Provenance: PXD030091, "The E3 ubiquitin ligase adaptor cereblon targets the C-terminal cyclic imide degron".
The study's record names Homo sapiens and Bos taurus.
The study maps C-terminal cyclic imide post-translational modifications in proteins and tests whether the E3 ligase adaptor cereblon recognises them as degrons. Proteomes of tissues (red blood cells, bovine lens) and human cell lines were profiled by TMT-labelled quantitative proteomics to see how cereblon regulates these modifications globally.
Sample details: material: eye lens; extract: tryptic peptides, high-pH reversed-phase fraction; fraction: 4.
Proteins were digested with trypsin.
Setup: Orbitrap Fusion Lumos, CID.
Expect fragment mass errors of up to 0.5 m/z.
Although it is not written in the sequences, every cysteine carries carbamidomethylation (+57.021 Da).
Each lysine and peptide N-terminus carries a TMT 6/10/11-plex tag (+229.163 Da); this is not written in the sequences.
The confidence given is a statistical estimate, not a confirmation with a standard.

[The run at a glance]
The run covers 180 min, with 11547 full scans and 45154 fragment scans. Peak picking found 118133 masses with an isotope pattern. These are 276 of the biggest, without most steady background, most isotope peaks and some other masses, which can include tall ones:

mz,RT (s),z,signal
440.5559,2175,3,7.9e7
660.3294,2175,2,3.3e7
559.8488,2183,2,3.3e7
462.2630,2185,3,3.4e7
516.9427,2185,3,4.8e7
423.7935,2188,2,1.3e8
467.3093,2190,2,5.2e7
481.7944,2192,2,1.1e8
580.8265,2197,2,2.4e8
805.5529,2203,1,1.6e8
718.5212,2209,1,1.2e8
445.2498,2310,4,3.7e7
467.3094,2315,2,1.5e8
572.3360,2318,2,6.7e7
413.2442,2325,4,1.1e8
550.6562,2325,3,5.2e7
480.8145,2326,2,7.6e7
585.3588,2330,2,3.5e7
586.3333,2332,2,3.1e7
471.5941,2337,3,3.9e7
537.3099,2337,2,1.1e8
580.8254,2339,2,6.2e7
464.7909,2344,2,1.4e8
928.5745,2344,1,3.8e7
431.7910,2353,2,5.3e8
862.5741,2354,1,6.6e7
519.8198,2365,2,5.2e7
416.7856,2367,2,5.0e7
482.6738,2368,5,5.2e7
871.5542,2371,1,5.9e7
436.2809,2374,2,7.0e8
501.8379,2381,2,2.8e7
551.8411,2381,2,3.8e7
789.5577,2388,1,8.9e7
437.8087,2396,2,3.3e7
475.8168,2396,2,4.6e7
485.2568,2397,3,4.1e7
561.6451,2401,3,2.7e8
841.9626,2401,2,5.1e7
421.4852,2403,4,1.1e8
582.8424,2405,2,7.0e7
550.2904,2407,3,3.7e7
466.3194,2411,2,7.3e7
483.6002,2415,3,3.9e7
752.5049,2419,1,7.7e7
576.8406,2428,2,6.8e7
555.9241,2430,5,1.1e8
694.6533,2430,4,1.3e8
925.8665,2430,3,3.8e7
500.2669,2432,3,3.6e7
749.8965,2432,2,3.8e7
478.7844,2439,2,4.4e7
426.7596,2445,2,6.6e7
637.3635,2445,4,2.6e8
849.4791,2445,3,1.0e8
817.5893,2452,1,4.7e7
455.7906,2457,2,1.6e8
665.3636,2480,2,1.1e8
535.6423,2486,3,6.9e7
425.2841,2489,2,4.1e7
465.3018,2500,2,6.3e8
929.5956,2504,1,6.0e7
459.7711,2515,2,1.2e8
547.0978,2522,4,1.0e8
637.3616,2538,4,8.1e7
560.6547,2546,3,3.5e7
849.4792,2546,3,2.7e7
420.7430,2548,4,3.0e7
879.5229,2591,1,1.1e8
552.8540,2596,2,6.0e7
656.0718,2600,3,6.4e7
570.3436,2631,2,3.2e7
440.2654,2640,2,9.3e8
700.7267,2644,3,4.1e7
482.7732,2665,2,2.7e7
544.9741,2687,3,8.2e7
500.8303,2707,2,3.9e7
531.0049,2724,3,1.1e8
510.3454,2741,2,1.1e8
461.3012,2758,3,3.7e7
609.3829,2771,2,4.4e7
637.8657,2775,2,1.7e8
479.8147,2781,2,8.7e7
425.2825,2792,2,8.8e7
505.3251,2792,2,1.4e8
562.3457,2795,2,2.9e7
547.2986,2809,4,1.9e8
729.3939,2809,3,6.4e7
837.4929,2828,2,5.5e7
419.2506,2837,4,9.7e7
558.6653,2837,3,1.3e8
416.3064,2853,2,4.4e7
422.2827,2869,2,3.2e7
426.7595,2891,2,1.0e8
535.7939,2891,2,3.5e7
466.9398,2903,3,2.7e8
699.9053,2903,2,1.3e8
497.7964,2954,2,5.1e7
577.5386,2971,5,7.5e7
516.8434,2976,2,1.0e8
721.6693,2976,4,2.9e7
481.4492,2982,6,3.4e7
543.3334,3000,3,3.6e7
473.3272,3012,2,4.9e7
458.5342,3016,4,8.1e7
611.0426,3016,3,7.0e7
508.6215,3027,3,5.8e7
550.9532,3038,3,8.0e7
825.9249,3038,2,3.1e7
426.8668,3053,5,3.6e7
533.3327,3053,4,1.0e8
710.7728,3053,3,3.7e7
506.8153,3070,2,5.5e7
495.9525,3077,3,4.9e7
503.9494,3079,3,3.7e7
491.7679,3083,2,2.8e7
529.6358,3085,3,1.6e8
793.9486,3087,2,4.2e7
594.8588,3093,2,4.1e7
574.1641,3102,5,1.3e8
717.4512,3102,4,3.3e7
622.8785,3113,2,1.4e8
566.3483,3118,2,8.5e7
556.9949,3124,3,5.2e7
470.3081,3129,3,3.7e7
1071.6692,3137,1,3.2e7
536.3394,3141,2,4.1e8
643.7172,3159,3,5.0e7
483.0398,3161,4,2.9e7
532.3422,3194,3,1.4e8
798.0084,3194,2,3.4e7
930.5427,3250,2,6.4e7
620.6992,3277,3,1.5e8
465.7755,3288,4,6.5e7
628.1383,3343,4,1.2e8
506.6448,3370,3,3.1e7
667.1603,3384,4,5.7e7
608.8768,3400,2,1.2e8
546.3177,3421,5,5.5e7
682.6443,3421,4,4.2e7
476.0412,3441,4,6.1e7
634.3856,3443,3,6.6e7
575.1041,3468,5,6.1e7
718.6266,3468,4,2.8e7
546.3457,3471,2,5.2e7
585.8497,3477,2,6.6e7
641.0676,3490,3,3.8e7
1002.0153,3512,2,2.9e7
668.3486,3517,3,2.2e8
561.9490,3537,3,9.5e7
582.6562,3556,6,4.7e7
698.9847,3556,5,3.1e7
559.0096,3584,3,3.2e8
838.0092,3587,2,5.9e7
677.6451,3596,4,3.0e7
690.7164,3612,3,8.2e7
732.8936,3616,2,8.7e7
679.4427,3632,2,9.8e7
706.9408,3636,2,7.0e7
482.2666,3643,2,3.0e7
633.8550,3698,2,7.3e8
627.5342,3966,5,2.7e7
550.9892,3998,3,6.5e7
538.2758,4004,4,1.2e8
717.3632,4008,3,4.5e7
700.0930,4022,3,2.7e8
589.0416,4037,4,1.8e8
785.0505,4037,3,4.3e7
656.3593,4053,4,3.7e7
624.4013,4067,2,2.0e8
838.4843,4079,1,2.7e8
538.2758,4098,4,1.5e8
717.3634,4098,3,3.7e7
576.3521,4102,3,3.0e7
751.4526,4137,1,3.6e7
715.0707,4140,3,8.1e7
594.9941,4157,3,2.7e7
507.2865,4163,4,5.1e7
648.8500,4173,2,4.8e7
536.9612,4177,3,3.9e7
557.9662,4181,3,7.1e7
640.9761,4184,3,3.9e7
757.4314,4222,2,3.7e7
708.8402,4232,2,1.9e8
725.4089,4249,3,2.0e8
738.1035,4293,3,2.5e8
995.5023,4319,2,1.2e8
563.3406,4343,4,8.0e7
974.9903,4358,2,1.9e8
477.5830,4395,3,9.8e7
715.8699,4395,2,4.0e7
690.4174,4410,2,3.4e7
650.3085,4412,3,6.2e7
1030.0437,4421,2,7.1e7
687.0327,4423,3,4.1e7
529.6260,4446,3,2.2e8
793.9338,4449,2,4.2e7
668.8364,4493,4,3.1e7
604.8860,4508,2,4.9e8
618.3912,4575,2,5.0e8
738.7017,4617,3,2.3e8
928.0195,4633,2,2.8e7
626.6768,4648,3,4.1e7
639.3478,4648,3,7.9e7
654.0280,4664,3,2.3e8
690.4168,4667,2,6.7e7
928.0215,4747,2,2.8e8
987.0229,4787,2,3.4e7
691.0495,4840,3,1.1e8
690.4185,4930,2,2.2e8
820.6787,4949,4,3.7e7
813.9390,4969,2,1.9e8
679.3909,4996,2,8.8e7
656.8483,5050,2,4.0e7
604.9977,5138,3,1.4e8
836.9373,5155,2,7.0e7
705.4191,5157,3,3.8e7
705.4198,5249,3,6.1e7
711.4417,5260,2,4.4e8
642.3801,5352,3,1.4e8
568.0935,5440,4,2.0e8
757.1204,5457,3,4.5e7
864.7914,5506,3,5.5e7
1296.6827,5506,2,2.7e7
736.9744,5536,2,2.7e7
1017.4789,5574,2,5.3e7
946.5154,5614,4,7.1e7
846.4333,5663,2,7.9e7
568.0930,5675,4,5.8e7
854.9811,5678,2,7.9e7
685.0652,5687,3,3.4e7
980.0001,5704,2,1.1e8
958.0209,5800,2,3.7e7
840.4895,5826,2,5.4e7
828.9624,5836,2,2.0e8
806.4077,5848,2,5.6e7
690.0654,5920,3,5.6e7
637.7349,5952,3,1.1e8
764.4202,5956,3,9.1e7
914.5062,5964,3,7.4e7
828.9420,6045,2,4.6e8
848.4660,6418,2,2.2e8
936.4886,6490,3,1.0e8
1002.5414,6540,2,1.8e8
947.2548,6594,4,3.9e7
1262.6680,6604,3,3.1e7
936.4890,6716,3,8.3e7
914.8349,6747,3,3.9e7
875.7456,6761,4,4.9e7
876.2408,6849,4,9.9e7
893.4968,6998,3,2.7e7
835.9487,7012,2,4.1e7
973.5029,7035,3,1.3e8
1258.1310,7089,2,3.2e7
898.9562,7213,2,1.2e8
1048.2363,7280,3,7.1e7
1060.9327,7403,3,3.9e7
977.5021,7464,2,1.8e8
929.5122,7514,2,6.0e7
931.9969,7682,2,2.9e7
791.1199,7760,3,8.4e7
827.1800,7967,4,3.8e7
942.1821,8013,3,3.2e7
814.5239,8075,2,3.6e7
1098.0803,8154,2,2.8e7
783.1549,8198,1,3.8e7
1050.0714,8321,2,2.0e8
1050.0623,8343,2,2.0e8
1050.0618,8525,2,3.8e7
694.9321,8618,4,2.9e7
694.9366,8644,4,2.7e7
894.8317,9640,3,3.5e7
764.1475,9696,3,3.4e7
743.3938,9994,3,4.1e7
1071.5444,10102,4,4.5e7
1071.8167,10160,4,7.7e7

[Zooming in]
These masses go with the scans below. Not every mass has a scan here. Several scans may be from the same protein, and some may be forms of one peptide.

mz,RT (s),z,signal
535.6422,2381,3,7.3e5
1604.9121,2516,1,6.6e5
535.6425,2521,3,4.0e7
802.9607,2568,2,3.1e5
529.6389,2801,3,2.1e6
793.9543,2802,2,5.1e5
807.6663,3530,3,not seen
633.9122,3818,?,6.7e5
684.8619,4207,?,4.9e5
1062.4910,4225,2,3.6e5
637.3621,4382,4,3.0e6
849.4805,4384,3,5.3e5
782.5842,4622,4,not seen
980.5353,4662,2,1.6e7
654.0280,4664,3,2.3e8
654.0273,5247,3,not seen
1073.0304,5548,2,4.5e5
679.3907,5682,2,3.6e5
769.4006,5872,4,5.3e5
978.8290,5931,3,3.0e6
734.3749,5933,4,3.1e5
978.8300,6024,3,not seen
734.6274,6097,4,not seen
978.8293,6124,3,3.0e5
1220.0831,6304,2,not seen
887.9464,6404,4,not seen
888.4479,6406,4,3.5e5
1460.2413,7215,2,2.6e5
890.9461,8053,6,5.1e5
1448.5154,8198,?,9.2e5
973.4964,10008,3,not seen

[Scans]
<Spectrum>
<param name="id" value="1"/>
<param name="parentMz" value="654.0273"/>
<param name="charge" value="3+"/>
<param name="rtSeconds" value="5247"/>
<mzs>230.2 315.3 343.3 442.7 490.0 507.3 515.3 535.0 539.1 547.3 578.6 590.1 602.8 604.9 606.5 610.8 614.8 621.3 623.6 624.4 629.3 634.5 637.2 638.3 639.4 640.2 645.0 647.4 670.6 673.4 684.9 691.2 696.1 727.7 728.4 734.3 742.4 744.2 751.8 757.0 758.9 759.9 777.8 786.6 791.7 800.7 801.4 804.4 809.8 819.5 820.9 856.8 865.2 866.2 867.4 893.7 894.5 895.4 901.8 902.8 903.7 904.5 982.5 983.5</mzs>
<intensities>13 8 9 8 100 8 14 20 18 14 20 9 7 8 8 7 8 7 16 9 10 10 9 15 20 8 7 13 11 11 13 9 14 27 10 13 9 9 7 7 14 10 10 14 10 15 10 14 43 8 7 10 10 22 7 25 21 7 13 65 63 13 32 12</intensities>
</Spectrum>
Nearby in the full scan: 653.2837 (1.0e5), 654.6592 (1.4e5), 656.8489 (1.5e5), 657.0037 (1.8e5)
Sequence: ITFFEDKNFQGR
Chance of being right: 0.99
Peak assignments: 507.3 y(4); 621.3 y(5); 490.0 y(6)++; 547.3 y(7)++; 758.9 y(10)++; 809.8 y(11)++; 343.3 b(1); 982.5 b(6); 670.6 b(7)++; 727.7 b(8)++; 865.2 b(10)++; 893.7 b(11)++; 602.8 y(8)-H2O++; 315.3 a(1); 983.5 b(6) isotope

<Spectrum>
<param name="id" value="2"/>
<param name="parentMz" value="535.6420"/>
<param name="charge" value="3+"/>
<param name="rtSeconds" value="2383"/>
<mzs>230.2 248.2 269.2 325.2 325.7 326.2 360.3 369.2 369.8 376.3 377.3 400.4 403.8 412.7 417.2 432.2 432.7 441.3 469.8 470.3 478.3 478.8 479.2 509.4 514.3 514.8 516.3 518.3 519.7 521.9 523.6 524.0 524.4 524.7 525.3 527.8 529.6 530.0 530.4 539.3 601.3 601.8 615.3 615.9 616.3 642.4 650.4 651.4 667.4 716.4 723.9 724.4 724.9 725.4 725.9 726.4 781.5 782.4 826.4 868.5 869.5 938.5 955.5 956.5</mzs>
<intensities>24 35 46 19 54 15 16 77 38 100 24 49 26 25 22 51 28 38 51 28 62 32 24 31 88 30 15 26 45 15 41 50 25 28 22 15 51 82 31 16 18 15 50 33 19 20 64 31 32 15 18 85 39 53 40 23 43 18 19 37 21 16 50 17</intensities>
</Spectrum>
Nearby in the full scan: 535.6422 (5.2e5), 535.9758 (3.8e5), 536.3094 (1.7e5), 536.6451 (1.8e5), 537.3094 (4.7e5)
Sequence: AVHLSSGGQYK
Chance of being right: 0.99
Peak assignments: 376.3 y(1); 539.3 y(2); 667.4 y(3); 724.4 y(4); 781.5 y(5); 868.5 y(6); 955.5 y(7); 478.3 y(7)++; 400.4 b(2); 269.2 b(3)++; 650.4 b(4); 325.7 b(4)++; 369.2 b(5)++; 412.7 b(6)++; 441.3 b(7)++; 469.8 b(8)++; 615.3 b(10)++; 360.3 b(5)-H2O++; 403.8 b(6)-H2O++; 509.4 a(3); 938.5 b(8) or y(7)-NH3; 530.0 parent-H2O+++; 377.3 y(1) isotope; 651.4 b(4) isotope; 782.4 y(5) isotope; 869.5 y(6) isotope; 956.5 y(7) isotope

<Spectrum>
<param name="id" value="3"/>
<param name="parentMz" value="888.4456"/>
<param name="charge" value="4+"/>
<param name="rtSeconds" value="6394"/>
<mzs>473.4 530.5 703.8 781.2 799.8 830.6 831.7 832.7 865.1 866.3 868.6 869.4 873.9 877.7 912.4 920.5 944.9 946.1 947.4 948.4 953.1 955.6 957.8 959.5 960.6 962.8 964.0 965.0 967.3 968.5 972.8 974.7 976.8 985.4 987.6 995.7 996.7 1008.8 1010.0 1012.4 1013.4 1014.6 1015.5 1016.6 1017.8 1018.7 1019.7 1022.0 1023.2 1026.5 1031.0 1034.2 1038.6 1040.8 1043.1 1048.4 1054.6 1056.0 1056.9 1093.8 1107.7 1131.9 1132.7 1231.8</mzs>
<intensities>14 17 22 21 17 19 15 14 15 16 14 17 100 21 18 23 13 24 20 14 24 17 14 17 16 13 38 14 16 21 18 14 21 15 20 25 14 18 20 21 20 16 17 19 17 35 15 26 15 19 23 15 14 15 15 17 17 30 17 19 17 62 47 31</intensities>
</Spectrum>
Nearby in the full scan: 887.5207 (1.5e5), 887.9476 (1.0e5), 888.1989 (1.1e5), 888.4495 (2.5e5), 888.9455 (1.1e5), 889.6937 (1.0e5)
Sequence: not identified

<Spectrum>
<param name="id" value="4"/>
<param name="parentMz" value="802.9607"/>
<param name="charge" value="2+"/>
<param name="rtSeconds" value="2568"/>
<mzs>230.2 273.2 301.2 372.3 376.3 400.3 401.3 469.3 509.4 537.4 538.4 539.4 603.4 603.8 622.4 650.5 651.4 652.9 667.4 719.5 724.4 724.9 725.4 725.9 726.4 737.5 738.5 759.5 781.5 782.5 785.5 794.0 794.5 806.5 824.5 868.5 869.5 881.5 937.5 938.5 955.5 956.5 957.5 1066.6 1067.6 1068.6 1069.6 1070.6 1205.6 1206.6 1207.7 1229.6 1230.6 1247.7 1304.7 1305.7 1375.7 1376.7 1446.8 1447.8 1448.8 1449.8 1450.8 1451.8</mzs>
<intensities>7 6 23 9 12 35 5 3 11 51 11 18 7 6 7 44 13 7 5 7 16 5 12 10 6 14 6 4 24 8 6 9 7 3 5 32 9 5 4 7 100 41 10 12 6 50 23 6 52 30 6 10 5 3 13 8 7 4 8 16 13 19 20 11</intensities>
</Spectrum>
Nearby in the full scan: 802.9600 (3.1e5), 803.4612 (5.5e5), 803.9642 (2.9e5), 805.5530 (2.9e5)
The same neutral mass as scan 2, at another charge, but 3 min later. Recurring here: scan 2's b(4), y(1), y(2), y(3), y(4), y(5), y(6) and y(7).
Sequence: AVHLSSGGQYK
Chance of being right: 0.99
Peak assignments: 376.3 y(1); 539.4 y(2); 667.4 y(3); 724.4 y(4); 781.5 y(5); 868.5 y(6); 955.5 y(7); 1068.6 y(8); 1205.6 y(9); 603.4 y(9)++; 1304.7 y(10); 652.9 y(10)++; 301.2 b(1); 400.3 b(2); 537.4 b(3); 650.5 b(4); 737.5 b(5); 824.5 b(6); 881.5 b(7); 1066.6 b(9); 1229.6 b(10); 937.5 y(7)-H2O; 469.3 y(7)-H2O++; 719.5 b(5)-H2O; 806.5 b(6)-H2O; 273.2 a(1); 372.3 a(2); 509.4 a(3); 622.4 a(4); 794.0 parent-H2O++; 401.3 b(2) isotope; 538.4 b(3) isotope; 651.4 b(4) isotope; 738.5 b(5) isotope; 782.5 y(5) isotope; 869.5 y(6) isotope; 956.5 y(7) isotope; 1067.6 b(9) isotope; 1069.6 y(8) isotope; 1206.6 y(9) isotope; 1230.6 b(10) isotope; 1305.7 y(10) isotope

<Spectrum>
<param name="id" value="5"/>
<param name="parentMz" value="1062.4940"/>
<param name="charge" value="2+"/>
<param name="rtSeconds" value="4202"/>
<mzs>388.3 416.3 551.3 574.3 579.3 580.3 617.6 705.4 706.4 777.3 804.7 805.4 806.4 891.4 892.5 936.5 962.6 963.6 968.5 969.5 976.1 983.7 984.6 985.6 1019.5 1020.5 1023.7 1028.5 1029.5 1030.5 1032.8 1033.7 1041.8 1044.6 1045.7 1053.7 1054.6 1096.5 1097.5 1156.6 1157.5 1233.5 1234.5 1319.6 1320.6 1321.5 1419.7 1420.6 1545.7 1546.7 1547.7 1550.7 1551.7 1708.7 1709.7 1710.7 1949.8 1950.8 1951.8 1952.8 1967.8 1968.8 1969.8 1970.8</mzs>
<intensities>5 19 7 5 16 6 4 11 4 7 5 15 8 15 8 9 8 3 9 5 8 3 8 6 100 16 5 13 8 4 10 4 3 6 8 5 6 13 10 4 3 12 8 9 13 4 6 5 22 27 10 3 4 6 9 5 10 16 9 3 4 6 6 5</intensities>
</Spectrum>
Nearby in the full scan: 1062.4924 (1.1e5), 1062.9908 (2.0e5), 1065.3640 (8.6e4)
Sequence: GEYPEYQHWMGLNDR
Chance of being right: 0.99
Peak assignments: 574.3 y(5); 705.4 y(6); 891.4 y(7); 1028.5 y(8); 1156.6 y(9); 1319.6 y(10); 1545.7 y(12); 1708.7 y(13); 416.3 b(2); 579.3 b(3); 805.4 b(5); 968.5 b(6); 1096.5 b(7); 1233.5 b(8); 1419.7 b(9); 1550.7 b(10); 1949.8 b(14); 388.3 a(2); 551.3 a(3); 777.3 a(5); 1053.7 parent-H2O++; 580.3 b(3) isotope; 706.4 y(6) isotope; 806.4 b(5) isotope; 892.5 y(7) isotope; 969.5 b(6) isotope; 1029.5 y(8) isotope; 1097.5 b(7) isotope; 1157.5 y(9) isotope; 1234.5 b(8) isotope; 1420.6 b(9) isotope; 1551.7 b(10) isotope

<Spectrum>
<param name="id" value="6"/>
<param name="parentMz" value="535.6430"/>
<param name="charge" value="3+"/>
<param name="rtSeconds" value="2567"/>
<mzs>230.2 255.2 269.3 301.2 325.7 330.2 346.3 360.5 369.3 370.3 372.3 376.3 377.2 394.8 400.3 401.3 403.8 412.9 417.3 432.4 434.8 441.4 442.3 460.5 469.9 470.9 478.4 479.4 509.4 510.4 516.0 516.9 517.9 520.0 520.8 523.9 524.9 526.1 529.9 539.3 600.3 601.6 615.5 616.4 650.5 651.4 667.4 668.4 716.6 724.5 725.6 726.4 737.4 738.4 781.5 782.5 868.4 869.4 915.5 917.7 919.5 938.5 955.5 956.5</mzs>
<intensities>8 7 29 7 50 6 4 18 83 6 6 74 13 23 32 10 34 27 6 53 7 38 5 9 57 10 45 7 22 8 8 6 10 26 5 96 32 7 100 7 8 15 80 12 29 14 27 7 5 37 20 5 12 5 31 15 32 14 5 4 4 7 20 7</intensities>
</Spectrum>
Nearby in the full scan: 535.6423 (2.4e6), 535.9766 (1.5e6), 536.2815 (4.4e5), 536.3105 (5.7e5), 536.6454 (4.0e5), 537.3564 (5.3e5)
The same neutral mass as scan 4, in a different charge state and at about the same time. Shared peaks include that scan's b(5), y(1), y(2), y(3), y(4), y(5), y(6) and y(7).
Sequence: AVHLSSGGQYK
Chance of being right: 0.99
Peak assignments: 376.3 y(1); 539.3 y(2); 667.4 y(3); 724.5 y(4); 781.5 y(5); 868.4 y(6); 434.8 y(6)++; 955.5 y(7); 478.4 y(7)++; 301.2 b(1); 400.3 b(2); 269.3 b(3)++; 650.5 b(4); 325.7 b(4)++; 737.4 b(5); 369.3 b(5)++; 412.9 b(6)++; 441.4 b(7)++; 469.9 b(8)++; 615.5 b(10)++; 360.5 b(5)-H2O++; 403.8 b(6)-H2O++; 432.4 b(7)-H2O++; 372.3 a(2); 509.4 a(3); 529.9 parent-H2O+++; 377.2 y(1) isotope; 401.3 b(2) isotope; 651.4 b(4) isotope; 668.4 y(3) isotope; 725.6 y(4) isotope; 738.4 b(5) isotope; 782.5 y(5) isotope; 869.4 y(6) isotope; 956.5 y(7) isotope

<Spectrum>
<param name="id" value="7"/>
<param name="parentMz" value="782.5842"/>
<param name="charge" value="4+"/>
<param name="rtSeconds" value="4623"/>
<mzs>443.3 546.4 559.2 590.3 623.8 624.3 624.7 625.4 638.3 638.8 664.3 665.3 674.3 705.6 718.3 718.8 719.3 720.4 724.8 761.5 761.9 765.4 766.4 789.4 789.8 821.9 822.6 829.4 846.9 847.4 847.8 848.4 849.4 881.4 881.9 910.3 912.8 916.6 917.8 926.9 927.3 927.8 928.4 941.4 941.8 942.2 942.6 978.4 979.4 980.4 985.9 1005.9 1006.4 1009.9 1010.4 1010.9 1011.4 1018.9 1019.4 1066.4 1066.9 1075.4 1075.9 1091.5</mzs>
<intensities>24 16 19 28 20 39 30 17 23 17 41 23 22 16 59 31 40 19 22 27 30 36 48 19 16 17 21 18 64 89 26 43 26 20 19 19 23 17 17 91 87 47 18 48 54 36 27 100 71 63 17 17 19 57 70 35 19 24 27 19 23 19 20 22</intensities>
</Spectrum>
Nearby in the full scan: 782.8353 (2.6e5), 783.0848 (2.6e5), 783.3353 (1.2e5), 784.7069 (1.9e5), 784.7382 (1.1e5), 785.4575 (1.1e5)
Sequence: GDFN[Deamidated]GQMHETTEDCPSIMEQFHMR
Chance of being right: 0.85
Also possible: GDFNGQ[Deamidated]MHETTEDCPSIMEQFHMR (confidence 0.05)
Positional isomers that this scan does not fully resolve.
Peak assignments, taking the likeliest candidate: 443.3 y(3); 590.3 y(4); 718.3 y(5); 847.4 y(6); 978.4 y(7); 1091.5 y(8); 546.4 y(8)++; 638.3 y(10)++; 941.4 y(15)++; 1006.4 y(16)++; 664.3 b(4); 559.2 b(8)++; 623.8 b(9)++; 674.3 b(10)++; 789.4 b(12)++; 846.9 b(13)++; 926.9 b(14)++; 1019.4 b(16)++; 1075.9 b(17)++; 829.4 y(6)-H2O; 979.4 y(7) isotope

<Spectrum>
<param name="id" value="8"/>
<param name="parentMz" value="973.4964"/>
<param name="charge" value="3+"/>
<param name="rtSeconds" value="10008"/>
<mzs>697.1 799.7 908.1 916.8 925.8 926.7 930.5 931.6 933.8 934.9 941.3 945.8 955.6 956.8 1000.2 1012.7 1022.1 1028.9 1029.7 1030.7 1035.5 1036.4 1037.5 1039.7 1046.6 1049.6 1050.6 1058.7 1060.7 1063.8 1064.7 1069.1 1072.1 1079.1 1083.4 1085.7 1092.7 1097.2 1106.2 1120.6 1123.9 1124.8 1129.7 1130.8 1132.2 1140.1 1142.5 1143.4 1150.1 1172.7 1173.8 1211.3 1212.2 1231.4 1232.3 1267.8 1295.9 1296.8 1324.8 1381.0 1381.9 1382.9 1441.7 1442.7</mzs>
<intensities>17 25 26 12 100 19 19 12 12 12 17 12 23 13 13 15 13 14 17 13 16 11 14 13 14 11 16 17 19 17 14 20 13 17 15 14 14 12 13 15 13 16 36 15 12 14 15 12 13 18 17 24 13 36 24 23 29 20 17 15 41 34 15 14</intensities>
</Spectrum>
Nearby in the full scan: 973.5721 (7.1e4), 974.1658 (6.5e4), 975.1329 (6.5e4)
Sequence: VEGGTWAVYERPNFAGYMYILPR
Chance of being right: 0.99
Peak assignments: 955.6 y(7); 1012.7 y(8); 1083.4 y(9); 1441.7 y(12); 799.7 y(13)++; 1123.9 y(18)++; 1231.4 y(21)++; 1295.9 y(22)++; 930.5 b(7); 1029.7 b(8); 1129.7 b(18)++; 1211.3 b(19)++; 1267.8 b(20)++; 931.6 b(7) isotope; 1442.7 y(12) isotope

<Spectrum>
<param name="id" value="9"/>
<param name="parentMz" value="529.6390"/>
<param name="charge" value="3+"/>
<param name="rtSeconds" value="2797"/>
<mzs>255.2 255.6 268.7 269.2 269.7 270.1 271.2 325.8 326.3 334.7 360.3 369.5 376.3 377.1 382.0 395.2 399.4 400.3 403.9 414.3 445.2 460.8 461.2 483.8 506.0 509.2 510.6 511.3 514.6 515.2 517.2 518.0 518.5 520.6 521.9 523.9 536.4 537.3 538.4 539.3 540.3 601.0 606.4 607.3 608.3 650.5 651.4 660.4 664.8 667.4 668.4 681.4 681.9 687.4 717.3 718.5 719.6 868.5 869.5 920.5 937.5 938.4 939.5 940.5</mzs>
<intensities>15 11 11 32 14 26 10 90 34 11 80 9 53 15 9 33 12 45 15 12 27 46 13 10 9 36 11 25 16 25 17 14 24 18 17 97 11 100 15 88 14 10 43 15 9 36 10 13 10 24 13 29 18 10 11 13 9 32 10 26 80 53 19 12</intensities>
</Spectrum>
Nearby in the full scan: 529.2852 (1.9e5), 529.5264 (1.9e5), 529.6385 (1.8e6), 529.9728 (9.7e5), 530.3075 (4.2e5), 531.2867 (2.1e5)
Against scan 2, the neutral mass is about 18.01 Da lighter. Shared peaks include that scan's b(2), b(3)++, b(4), b(4)++, y(1), y(2), y(3) and y(6). Shifted by that mass, divided by the ion's charge: that scan's b(5)++ to 360.3, b(6)++ to 403.9, b(8)++ to 460.8, b(10)++ to 606.4, y(7) to 937.5.
Sequence: AVHLS[Dehydrated]SGGQYK
Chance of being right: 0.85
Also possible: AVHLSS[Dehydrated]GGQYK (confidence 0.05)
Positional isomers that this scan does not fully resolve.
Peak assignments, taking the likeliest candidate: 376.3 y(1); 539.3 y(2); 667.4 y(3); 868.5 y(6); 937.5 y(7); 400.3 b(2); 537.3 b(3); 269.2 b(3)++; 650.5 b(4); 325.8 b(4)++; 360.3 b(5)++; 403.9 b(6)++; 920.5 b(8); 460.8 b(8)++; 606.4 b(10)++; 523.9 parent-H2O+++; 377.1 y(1) isotope; 538.4 b(3) isotope; 540.3 y(2) isotope; 651.4 b(4) isotope; 668.4 y(3) isotope; 869.5 y(6) isotope; 938.4 y(7) isotope

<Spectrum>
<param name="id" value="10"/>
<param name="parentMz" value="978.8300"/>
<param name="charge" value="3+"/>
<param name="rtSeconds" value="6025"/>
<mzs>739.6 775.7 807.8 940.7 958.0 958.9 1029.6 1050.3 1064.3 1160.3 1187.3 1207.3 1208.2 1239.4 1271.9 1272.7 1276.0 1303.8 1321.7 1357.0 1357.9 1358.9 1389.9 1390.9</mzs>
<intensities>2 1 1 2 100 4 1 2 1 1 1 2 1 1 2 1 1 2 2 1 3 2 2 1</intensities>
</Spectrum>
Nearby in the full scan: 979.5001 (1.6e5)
Sequence: VEGGTWAVYERPNFAGYM[Oxidation]YILPR
Chance of being right: 0.90
Peak assignments: no assignments

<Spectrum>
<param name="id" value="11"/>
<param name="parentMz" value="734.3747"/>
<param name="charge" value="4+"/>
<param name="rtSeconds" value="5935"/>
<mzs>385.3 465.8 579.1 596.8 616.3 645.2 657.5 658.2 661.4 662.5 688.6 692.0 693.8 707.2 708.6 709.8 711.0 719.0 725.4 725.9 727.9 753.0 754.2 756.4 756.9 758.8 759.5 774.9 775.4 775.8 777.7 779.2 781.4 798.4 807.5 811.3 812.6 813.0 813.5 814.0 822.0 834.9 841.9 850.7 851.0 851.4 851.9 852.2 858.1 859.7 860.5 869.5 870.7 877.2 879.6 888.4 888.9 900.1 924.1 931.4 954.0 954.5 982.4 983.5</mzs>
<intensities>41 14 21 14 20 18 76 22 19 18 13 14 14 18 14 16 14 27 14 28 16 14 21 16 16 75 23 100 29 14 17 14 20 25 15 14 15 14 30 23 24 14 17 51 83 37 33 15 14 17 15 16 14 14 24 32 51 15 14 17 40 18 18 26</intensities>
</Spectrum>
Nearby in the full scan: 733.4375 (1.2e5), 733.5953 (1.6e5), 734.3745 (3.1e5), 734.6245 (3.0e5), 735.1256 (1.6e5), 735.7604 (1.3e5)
Sequence: VEGGTWAVYERPNFAGYM[Oxidation]YILPR
Chance of being right: 0.90
Peak assignments: 385.3 y(3); 661.4 y(5); 982.4 b(16)++; 807.5 y(13)++ or y(20)+++

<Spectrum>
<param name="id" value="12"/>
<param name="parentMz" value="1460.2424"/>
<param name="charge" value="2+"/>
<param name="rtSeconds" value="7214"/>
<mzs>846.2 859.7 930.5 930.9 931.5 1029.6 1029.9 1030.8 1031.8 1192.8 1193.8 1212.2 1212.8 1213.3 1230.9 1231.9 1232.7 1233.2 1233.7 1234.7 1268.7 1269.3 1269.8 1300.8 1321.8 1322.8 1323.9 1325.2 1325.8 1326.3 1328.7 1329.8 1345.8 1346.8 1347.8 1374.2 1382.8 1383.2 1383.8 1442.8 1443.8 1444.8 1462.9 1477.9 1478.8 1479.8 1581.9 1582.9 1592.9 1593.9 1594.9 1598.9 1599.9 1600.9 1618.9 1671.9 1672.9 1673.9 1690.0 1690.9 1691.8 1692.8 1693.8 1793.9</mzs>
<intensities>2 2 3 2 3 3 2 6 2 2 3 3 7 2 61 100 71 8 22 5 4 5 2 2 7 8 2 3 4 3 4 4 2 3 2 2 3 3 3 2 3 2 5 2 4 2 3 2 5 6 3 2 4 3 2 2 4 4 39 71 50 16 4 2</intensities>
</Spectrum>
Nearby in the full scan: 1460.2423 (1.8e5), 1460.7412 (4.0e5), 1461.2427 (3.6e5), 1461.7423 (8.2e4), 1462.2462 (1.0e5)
Sequence: unidentified

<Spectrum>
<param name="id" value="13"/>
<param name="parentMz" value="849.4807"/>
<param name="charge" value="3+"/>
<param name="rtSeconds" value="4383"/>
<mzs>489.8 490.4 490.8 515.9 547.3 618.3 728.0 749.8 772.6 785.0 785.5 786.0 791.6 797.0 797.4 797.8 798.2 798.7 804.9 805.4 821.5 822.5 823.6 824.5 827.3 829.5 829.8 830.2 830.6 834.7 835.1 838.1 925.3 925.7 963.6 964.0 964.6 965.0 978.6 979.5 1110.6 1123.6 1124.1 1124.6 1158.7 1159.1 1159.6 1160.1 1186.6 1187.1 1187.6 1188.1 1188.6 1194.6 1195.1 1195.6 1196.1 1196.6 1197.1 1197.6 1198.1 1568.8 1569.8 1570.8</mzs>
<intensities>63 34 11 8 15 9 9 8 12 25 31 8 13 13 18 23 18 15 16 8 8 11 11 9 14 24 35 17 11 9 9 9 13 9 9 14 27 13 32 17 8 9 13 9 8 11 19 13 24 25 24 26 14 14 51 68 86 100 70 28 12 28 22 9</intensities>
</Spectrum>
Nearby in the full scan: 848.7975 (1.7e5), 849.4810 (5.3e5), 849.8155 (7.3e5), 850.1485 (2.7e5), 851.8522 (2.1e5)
Against scan 1, the neutral mass is about 586.36 Da heavier. The peaks in common include scan 1's y(6)++ and y(7)++. Moved by the same mass, divided by the ion's charge: that scan's b(6) to 1568.8 (b(10) here), b(7)++ to 964.0 (b(11)++ here), b(11)++ to 1187.1 (b(15)++ here).
Sequence: AGTKITFFEDKNFQGR
Chance of being right: 0.90
Peak assignments: 978.6 y(6); 489.8 y(6)++; 547.3 y(7)++; 1124.1 y(15)++; 515.9 b(6)++; 1568.8 b(10); 785.0 b(10)++; 964.0 b(11)++; 772.6 b(14)+++; 1187.1 b(15)++; 791.6 b(15)+++; 1159.6 b(7)-H2O; 979.5 y(6) isotope; 1569.8 b(10) isotope

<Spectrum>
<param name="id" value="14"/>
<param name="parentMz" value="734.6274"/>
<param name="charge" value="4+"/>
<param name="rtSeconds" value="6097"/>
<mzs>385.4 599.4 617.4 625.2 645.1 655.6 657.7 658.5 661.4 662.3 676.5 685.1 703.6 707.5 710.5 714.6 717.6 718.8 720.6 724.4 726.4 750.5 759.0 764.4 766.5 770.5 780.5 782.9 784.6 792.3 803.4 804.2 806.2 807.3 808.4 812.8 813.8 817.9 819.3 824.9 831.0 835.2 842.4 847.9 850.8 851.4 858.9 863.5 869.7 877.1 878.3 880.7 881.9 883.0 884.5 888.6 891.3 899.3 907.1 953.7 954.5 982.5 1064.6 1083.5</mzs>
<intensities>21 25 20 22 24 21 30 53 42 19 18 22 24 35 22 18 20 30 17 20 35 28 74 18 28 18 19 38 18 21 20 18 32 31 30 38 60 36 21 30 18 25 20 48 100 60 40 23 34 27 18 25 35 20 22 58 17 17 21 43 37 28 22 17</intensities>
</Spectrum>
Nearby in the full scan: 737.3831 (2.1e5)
Sequence: VEGGTWAVYERPNFAGYM[Oxidation]YILPR isolated at M+1
Chance of being right: 0.25
Peak assignments: 385.4 y(3); 661.4 y(5); 953.7 y(15)++; 869.7 y(22)+++; 982.5 b(16)++; 662.3 y(5) isotope

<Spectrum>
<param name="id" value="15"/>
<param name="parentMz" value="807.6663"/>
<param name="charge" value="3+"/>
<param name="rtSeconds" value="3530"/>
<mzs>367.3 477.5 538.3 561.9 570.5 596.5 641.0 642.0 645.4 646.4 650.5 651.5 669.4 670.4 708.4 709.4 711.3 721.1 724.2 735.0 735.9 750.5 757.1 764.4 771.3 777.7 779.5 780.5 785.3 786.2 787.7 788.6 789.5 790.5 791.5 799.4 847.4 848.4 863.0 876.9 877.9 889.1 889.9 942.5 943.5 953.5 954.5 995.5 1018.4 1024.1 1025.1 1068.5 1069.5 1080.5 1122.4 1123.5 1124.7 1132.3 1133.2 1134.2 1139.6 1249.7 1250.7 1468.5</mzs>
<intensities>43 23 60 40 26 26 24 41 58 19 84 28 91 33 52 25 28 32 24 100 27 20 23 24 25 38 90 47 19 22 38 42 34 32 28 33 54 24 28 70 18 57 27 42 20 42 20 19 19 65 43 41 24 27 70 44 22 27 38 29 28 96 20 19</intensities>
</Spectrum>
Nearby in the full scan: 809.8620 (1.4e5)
Sequence: HYDSDCDCADFHMYLSR
Chance of being right: 0.99
Peak assignments: 538.3 y(4); 669.4 y(5); 953.5 y(7); 477.5 y(7)++; 1068.5 y(8); 1139.6 y(9); 570.5 y(9)++; 650.5 y(10)++; 787.7 y(12)++; 889.1 y(14)++; 367.3 b(1); 645.4 b(3); 847.4 b(5); 1122.4 b(7); 561.9 b(7)++; 642.0 b(8)++; 1468.5 b(10); 735.0 b(10)++; 876.9 b(12)++; 942.5 b(13)++; 1024.1 b(14)++; 1080.5 b(15)++; 646.4 b(3) isotope; 670.4 y(5) isotope; 848.4 b(5) isotope; 954.5 y(7) isotope; 1069.5 y(8) isotope; 1123.5 b(7) isotope

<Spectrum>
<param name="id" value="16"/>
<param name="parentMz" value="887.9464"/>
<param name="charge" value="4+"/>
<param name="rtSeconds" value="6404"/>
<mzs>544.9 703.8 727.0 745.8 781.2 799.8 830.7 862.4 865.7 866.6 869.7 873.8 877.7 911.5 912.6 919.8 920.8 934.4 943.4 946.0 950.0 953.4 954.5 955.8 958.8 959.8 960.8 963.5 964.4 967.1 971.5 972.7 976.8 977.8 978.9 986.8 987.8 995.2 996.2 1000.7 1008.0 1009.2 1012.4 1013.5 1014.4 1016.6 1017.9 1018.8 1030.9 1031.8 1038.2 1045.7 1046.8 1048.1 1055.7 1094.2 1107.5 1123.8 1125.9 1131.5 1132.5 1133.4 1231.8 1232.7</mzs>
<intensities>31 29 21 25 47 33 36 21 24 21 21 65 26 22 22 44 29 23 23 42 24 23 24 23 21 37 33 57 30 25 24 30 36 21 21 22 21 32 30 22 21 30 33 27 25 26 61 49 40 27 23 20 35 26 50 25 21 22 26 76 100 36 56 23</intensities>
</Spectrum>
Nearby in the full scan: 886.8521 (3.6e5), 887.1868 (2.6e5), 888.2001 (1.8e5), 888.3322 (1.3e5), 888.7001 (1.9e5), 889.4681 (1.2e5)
Sequence: CNSIRVEGGTWAVYERPNFAGYMYILPR
Chance of being right: 0.99
Peak assignments: 1012.4 y(8); 995.2 y(16)++; 1030.9 y(17)++; 1123.8 y(18)++; 544.9 b(7)++; 781.2 b(12)++; 830.7 b(13)++; 976.8 b(15)++; 1055.7 b(25)+++; 1045.7 b(16)-H2O++; 1094.2 b(17)-H2O++; 1013.5 y(8) isotope

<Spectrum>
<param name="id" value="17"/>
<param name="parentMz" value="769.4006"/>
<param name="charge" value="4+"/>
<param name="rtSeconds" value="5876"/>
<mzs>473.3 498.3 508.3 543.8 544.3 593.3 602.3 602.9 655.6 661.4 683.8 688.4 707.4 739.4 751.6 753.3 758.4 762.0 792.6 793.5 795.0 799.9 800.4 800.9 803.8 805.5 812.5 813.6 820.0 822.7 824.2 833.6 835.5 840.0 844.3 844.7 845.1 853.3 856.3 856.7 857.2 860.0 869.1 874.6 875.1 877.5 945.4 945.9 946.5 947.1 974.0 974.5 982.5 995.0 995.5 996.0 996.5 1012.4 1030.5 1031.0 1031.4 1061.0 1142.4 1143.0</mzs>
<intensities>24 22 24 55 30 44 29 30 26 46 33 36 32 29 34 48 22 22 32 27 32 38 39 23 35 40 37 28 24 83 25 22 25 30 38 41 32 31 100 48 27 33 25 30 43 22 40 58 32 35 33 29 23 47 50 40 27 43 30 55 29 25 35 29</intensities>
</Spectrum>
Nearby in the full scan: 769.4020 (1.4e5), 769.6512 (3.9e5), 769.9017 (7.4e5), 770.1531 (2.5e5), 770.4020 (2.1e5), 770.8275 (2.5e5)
Against scan 16, the neutral mass is about 474.18 Da lighter. Shared peaks include scan 16's y(8), y(16)++ and y(17)++. Shifted by that mass, divided by the ion's charge: scan 16's b(12)++ to 543.8 (b(8)++ here), b(13)++ to 593.3 (b(9)++ here), b(15)++ to 739.4 (b(11)++ here).
Sequence: RVEGGTWAVYERPNFAGYMYILPR
Chance of being right: 0.90
Peak assignments: 498.3 y(4); 661.4 y(5); 792.6 y(6); 1012.4 y(8); 799.9 y(13)++; 945.9 y(15)++; 995.0 y(16)++; 1031.0 y(17)++; 508.3 b(7)++; 543.8 b(8)++; 593.3 b(9)++; 739.4 b(11)++; 1061.0 b(17)++; 1142.4 b(18)++; 762.0 b(18)+++

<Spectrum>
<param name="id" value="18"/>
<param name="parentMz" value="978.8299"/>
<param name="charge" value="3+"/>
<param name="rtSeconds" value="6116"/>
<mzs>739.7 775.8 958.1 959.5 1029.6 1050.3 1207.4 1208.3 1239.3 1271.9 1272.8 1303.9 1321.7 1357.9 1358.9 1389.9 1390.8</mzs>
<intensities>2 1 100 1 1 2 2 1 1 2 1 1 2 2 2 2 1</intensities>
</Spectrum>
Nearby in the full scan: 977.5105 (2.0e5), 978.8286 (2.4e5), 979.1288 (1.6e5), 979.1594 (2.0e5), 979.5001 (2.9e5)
Sequence: VEGGTWAVYERPNFAGYM[Oxidation]YILPR
Chance of being right: 0.60
Peak assignments: no assignments

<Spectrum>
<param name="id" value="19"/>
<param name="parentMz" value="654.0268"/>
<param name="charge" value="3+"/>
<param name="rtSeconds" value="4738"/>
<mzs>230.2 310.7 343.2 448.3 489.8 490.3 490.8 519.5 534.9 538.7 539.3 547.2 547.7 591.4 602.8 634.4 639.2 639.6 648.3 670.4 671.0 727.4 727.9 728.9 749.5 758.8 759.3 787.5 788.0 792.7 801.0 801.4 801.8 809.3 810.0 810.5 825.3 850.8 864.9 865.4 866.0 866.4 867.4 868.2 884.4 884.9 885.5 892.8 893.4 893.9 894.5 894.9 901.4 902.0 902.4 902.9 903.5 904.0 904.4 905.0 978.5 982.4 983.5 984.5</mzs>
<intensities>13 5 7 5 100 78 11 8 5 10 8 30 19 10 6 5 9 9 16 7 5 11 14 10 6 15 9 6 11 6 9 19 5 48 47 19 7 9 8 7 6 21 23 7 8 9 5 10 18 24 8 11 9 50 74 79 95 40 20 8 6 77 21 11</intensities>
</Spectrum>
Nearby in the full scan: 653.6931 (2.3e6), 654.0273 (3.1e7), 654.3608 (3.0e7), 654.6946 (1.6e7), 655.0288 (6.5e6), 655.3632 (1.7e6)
The same precursor as scan 1, but 8 min earlier. Recurring here: that scan's b(7)++, b(8)++, b(10)++, b(11)++, y(6)++, y(7)++, y(10)++ and y(11)++.
Sequence: ITFFEDKNFQGR
Chance of being right: 0.99
Peak assignments: 978.5 y(6); 489.8 y(6)++; 547.2 y(7)++; 758.8 y(10)++; 809.3 y(11)++; 591.4 b(3); 867.4 b(5); 982.4 b(6); 670.4 b(7)++; 727.9 b(8)++; 864.9 b(10)++; 893.9 b(11)++; 602.8 y(8)-H2O++; 648.3 parent-H2O+++; 983.5 b(6) isotope

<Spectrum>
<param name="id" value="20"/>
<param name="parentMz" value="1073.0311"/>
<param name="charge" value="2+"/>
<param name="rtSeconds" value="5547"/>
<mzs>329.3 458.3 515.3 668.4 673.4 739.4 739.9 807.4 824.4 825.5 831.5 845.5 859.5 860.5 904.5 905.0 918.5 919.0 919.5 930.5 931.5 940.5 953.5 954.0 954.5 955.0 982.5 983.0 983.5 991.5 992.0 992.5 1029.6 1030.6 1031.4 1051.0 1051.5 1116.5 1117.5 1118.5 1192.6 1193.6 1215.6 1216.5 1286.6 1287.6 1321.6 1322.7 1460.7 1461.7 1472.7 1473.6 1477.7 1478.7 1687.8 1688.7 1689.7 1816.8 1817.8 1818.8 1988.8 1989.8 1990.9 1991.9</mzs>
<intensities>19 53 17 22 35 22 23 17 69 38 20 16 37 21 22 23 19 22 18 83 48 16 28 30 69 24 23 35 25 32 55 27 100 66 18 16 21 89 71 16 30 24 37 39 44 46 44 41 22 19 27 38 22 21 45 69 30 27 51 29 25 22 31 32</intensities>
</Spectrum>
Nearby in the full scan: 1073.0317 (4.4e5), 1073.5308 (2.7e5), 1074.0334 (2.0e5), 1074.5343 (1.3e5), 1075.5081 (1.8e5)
Against scan 8, this peptide measures about 773.42 Da lighter. The peaks in common include scan 8's b(7) and b(8). Shifted by that mass: scan 8's y(12) to 668.4 (y(6) here).
Sequence: VEGGTWAVYERPNFAGY
Chance of being right: 0.99
Peak assignments: 668.4 y(6); 824.4 y(7); 953.5 y(8); 1116.5 y(9); 1215.6 y(10); 1286.6 y(11); 1472.7 y(12); 1687.8 y(15); 1816.8 y(16); 329.3 b(1); 458.3 b(2); 515.3 b(3); 673.4 b(5); 859.5 b(6); 930.5 b(7); 1029.6 b(8); 1192.6 b(9); 1321.6 b(10); 1477.7 b(11); 739.4 b(11)++; 918.5 b(14)++; 954.0 b(15)++; 982.5 b(16)++; 807.4 y(7)-NH3; 1460.7 b(11)-NH3; 831.5 a(6); 825.5 y(7) isotope; 860.5 b(6) isotope; 931.5 b(7) isotope; 1030.6 b(8) isotope; 1117.5 y(9) isotope; 1193.6 b(9) isotope; 1322.7 b(10) isotope; 1461.7 b(11)-NH3 isotope; 1478.7 b(11) isotope

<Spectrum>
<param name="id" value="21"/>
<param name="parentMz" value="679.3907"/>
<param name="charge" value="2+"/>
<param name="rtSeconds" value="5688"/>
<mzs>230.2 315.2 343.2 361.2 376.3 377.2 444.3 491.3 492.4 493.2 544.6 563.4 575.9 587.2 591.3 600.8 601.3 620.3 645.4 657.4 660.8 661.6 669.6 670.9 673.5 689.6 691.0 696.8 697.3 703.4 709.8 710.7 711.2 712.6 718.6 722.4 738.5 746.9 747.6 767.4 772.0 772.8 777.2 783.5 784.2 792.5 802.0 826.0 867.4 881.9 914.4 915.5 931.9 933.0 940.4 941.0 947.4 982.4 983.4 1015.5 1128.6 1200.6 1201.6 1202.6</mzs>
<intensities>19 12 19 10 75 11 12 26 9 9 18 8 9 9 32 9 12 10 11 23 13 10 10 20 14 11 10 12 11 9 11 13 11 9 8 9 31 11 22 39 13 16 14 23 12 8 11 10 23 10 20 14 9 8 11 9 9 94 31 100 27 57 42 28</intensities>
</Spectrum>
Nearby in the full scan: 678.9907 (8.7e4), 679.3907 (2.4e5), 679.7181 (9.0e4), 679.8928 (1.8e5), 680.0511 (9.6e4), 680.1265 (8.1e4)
Compared with scan 19, the neutral mass is about 602.29 Da lighter. Recurring here: that scan's b(3), b(5) and b(6). Moved by the same mass: scan 19's y(6) to 376.3 (y(1) here).
Sequence: ITFFEDK
Chance of being right: 0.99
Peak assignments: 376.3 y(1); 491.3 y(2); 620.3 y(3); 767.4 y(4); 914.4 y(5); 1015.5 y(6); 343.2 b(1); 444.3 b(2); 591.3 b(3); 738.5 b(4); 867.4 b(5); 982.4 b(6); 315.2 a(1); 563.4 a(3); 377.2 y(1) isotope; 492.4 y(2) isotope; 915.5 y(5) isotope; 983.4 b(6) isotope

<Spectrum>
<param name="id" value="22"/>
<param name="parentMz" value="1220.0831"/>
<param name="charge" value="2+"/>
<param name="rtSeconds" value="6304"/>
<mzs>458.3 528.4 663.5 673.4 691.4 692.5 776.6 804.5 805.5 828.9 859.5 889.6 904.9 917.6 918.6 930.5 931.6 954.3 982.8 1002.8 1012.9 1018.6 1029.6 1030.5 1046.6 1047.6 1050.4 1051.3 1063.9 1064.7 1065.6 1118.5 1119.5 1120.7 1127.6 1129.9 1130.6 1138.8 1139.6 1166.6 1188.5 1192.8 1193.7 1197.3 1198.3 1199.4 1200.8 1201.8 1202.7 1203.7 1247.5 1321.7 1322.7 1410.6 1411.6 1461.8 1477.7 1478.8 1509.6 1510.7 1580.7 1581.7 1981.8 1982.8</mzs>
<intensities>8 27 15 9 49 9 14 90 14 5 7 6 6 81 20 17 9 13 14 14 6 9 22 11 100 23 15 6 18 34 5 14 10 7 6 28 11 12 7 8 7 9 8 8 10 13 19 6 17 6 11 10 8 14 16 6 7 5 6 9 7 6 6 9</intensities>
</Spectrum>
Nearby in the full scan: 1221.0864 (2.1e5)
Against scan 20, this peptide measures about 294.10 Da heavier. Recurring here: scan 20's b(2), b(5), b(6), b(7), b(8), b(9), b(10) and b(11). Shifted by that mass, divided by the ion's charge: that scan's b(16)++ to 1129.9 (b(18)++ here), y(7) to 1118.5 (y(9) here), y(8) to 1247.5 (y(10) here), y(9) to 1410.6 (y(11) here), y(10) to 1509.6 (y(12) here).
Sequence: VEGGTWAVYERPNFAGYMY
Chance of being right: 0.99
Peak assignments: 1118.5 y(9); 1247.5 y(10); 1410.6 y(11); 1509.6 y(12); 1580.7 y(13); 1981.8 y(17); 458.3 b(2); 673.4 b(5); 859.5 b(6); 930.5 b(7); 1029.6 b(8); 1192.8 b(9); 1321.7 b(10); 1477.7 b(11); 1129.9 b(18)++; 954.3 b(15)++ or y(16)-H2O++; 931.6 b(7) isotope; 1030.5 b(8) isotope; 1119.5 y(9) isotope; 1193.7 b(9) isotope; 1322.7 b(10) isotope; 1411.6 y(11) isotope; 1478.8 b(11) isotope; 1581.7 y(13) isotope; 1982.8 y(17) isotope

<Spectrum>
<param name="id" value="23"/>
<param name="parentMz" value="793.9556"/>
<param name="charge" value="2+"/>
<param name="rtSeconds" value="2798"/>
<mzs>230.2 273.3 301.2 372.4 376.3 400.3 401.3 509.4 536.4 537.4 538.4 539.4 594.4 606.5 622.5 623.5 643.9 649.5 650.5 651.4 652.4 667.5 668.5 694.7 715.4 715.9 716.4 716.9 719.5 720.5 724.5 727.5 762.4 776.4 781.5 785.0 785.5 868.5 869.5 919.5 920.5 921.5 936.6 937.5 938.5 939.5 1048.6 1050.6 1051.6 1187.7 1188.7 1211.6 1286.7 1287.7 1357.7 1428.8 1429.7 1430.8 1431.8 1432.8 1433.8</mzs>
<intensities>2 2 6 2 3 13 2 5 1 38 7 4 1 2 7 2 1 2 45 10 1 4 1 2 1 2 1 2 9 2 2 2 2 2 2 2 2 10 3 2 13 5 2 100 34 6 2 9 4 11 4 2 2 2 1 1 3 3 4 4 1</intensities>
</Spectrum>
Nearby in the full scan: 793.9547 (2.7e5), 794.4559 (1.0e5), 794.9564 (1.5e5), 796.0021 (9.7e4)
The same neutral mass as scan 9, in a different charge state and at about the same time. Recurring here: that scan's b(2), b(3), b(4), y(1), y(2), y(3), y(6) and y(7).
Sequence: AVHLS[Dehydrated]SGGQYK
Chance of being right: 0.80
Also possible: AVHLSS[Dehydrated]GGQYK (confidence 0.05)
Positional isomers that this scan does not fully resolve.
Peak assignments, taking the likeliest candidate: 376.3 y(1); 539.4 y(2); 667.5 y(3); 724.5 y(4); 781.5 y(5); 868.5 y(6); 937.5 y(7); 1050.6 y(8); 1187.7 y(9); 1286.7 y(10); 301.2 b(1); 400.3 b(2); 537.4 b(3); 650.5 b(4); 719.5 b(5); 1048.6 b(9); 1211.6 b(10); 649.5 y(3)-H2O; 273.3 a(1); 372.4 a(2); 509.4 a(3); 622.5 a(4); 920.5 b(8) or y(7)-NH3; 401.3 b(2) isotope; 538.4 b(3) isotope; 651.4 b(4) isotope; 668.5 y(3) isotope; 720.5 b(5) isotope; 869.5 y(6) isotope; 938.5 y(7) isotope; 1051.6 y(8) isotope; 1188.7 y(9) isotope; 1287.7 y(10) isotope

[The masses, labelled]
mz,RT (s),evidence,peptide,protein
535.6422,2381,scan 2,AVHLSSGGQYK,CRYGS
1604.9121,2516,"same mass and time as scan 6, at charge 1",AVHLSSGGQYK,CRYGS
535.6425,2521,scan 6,AVHLSSGGQYK,CRYGS
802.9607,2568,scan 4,AVHLSSGGQYK,CRYGS
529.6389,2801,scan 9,AVHLS[Dehydrated]SGGQYK (site uncertain),CRYGS
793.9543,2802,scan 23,AVHLS[Dehydrated]SGGQYK (site uncertain),CRYGS
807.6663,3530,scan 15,HYDSDCDCADFHMYLSR,CRYGS
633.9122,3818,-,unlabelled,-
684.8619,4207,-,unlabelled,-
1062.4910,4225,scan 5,GEYPEYQHWMGLNDR,CRYGS
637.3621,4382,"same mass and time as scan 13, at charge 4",AGTKITFFEDKNFQGR,CRYGS
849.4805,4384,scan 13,AGTKITFFEDKNFQGR,CRYGS
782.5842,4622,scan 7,GDFN[Deamidated]GQMHETTEDCPSIMEQFHMR (site uncertain),CRYGS
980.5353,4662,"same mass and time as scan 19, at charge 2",ITFFEDKNFQGR,CRYGS
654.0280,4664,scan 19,ITFFEDKNFQGR,CRYGS
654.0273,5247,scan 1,ITFFEDKNFQGR,CRYGS
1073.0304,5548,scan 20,VEGGTWAVYERPNFAGY,CRYGS
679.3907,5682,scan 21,ITFFEDK,CRYGS
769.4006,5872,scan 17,RVEGGTWAVYERPNFAGYMYILPR,CRYGS
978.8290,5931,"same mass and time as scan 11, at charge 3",VEGGTWAVYERPNFAGYM[Oxidation]YILPR,CRYGS
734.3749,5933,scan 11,VEGGTWAVYERPNFAGYM[Oxidation]YILPR,CRYGS
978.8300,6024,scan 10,VEGGTWAVYERPNFAGYM[Oxidation]YILPR,CRYGS
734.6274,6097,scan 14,VEGGTWAVYERPNFAGYM[Oxidation]YILPR isolated at M+1 (only a guess),"CRYGS, if the peptide is right"
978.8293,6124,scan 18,VEGGTWAVYERPNFAGYM[Oxidation]YILPR (uncertain),"CRYGS, if the peptide is right"
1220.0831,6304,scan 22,VEGGTWAVYERPNFAGYMY,CRYGS
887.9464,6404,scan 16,CNSIRVEGGTWAVYERPNFAGYMYILPR,CRYGS
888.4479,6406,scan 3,unlabelled,-
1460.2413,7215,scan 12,unlabelled,-
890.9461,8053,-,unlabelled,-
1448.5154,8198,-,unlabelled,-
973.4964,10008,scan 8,VEGGTWAVYERPNFAGYMYILPR,CRYGS

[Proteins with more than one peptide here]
- Scans 1, 2, 4, 5, 6, 7, 8, 9, 10, 11, 13, 15, 16, 17, 19, 20, 21, 22 and 23: 12 peptides of Gamma-crystallin S (CRYGS, P06504). These scans cover residues 4-79, 85-95 and 102-125 of its 178 residues. Scans 14 and 18 may belong here too.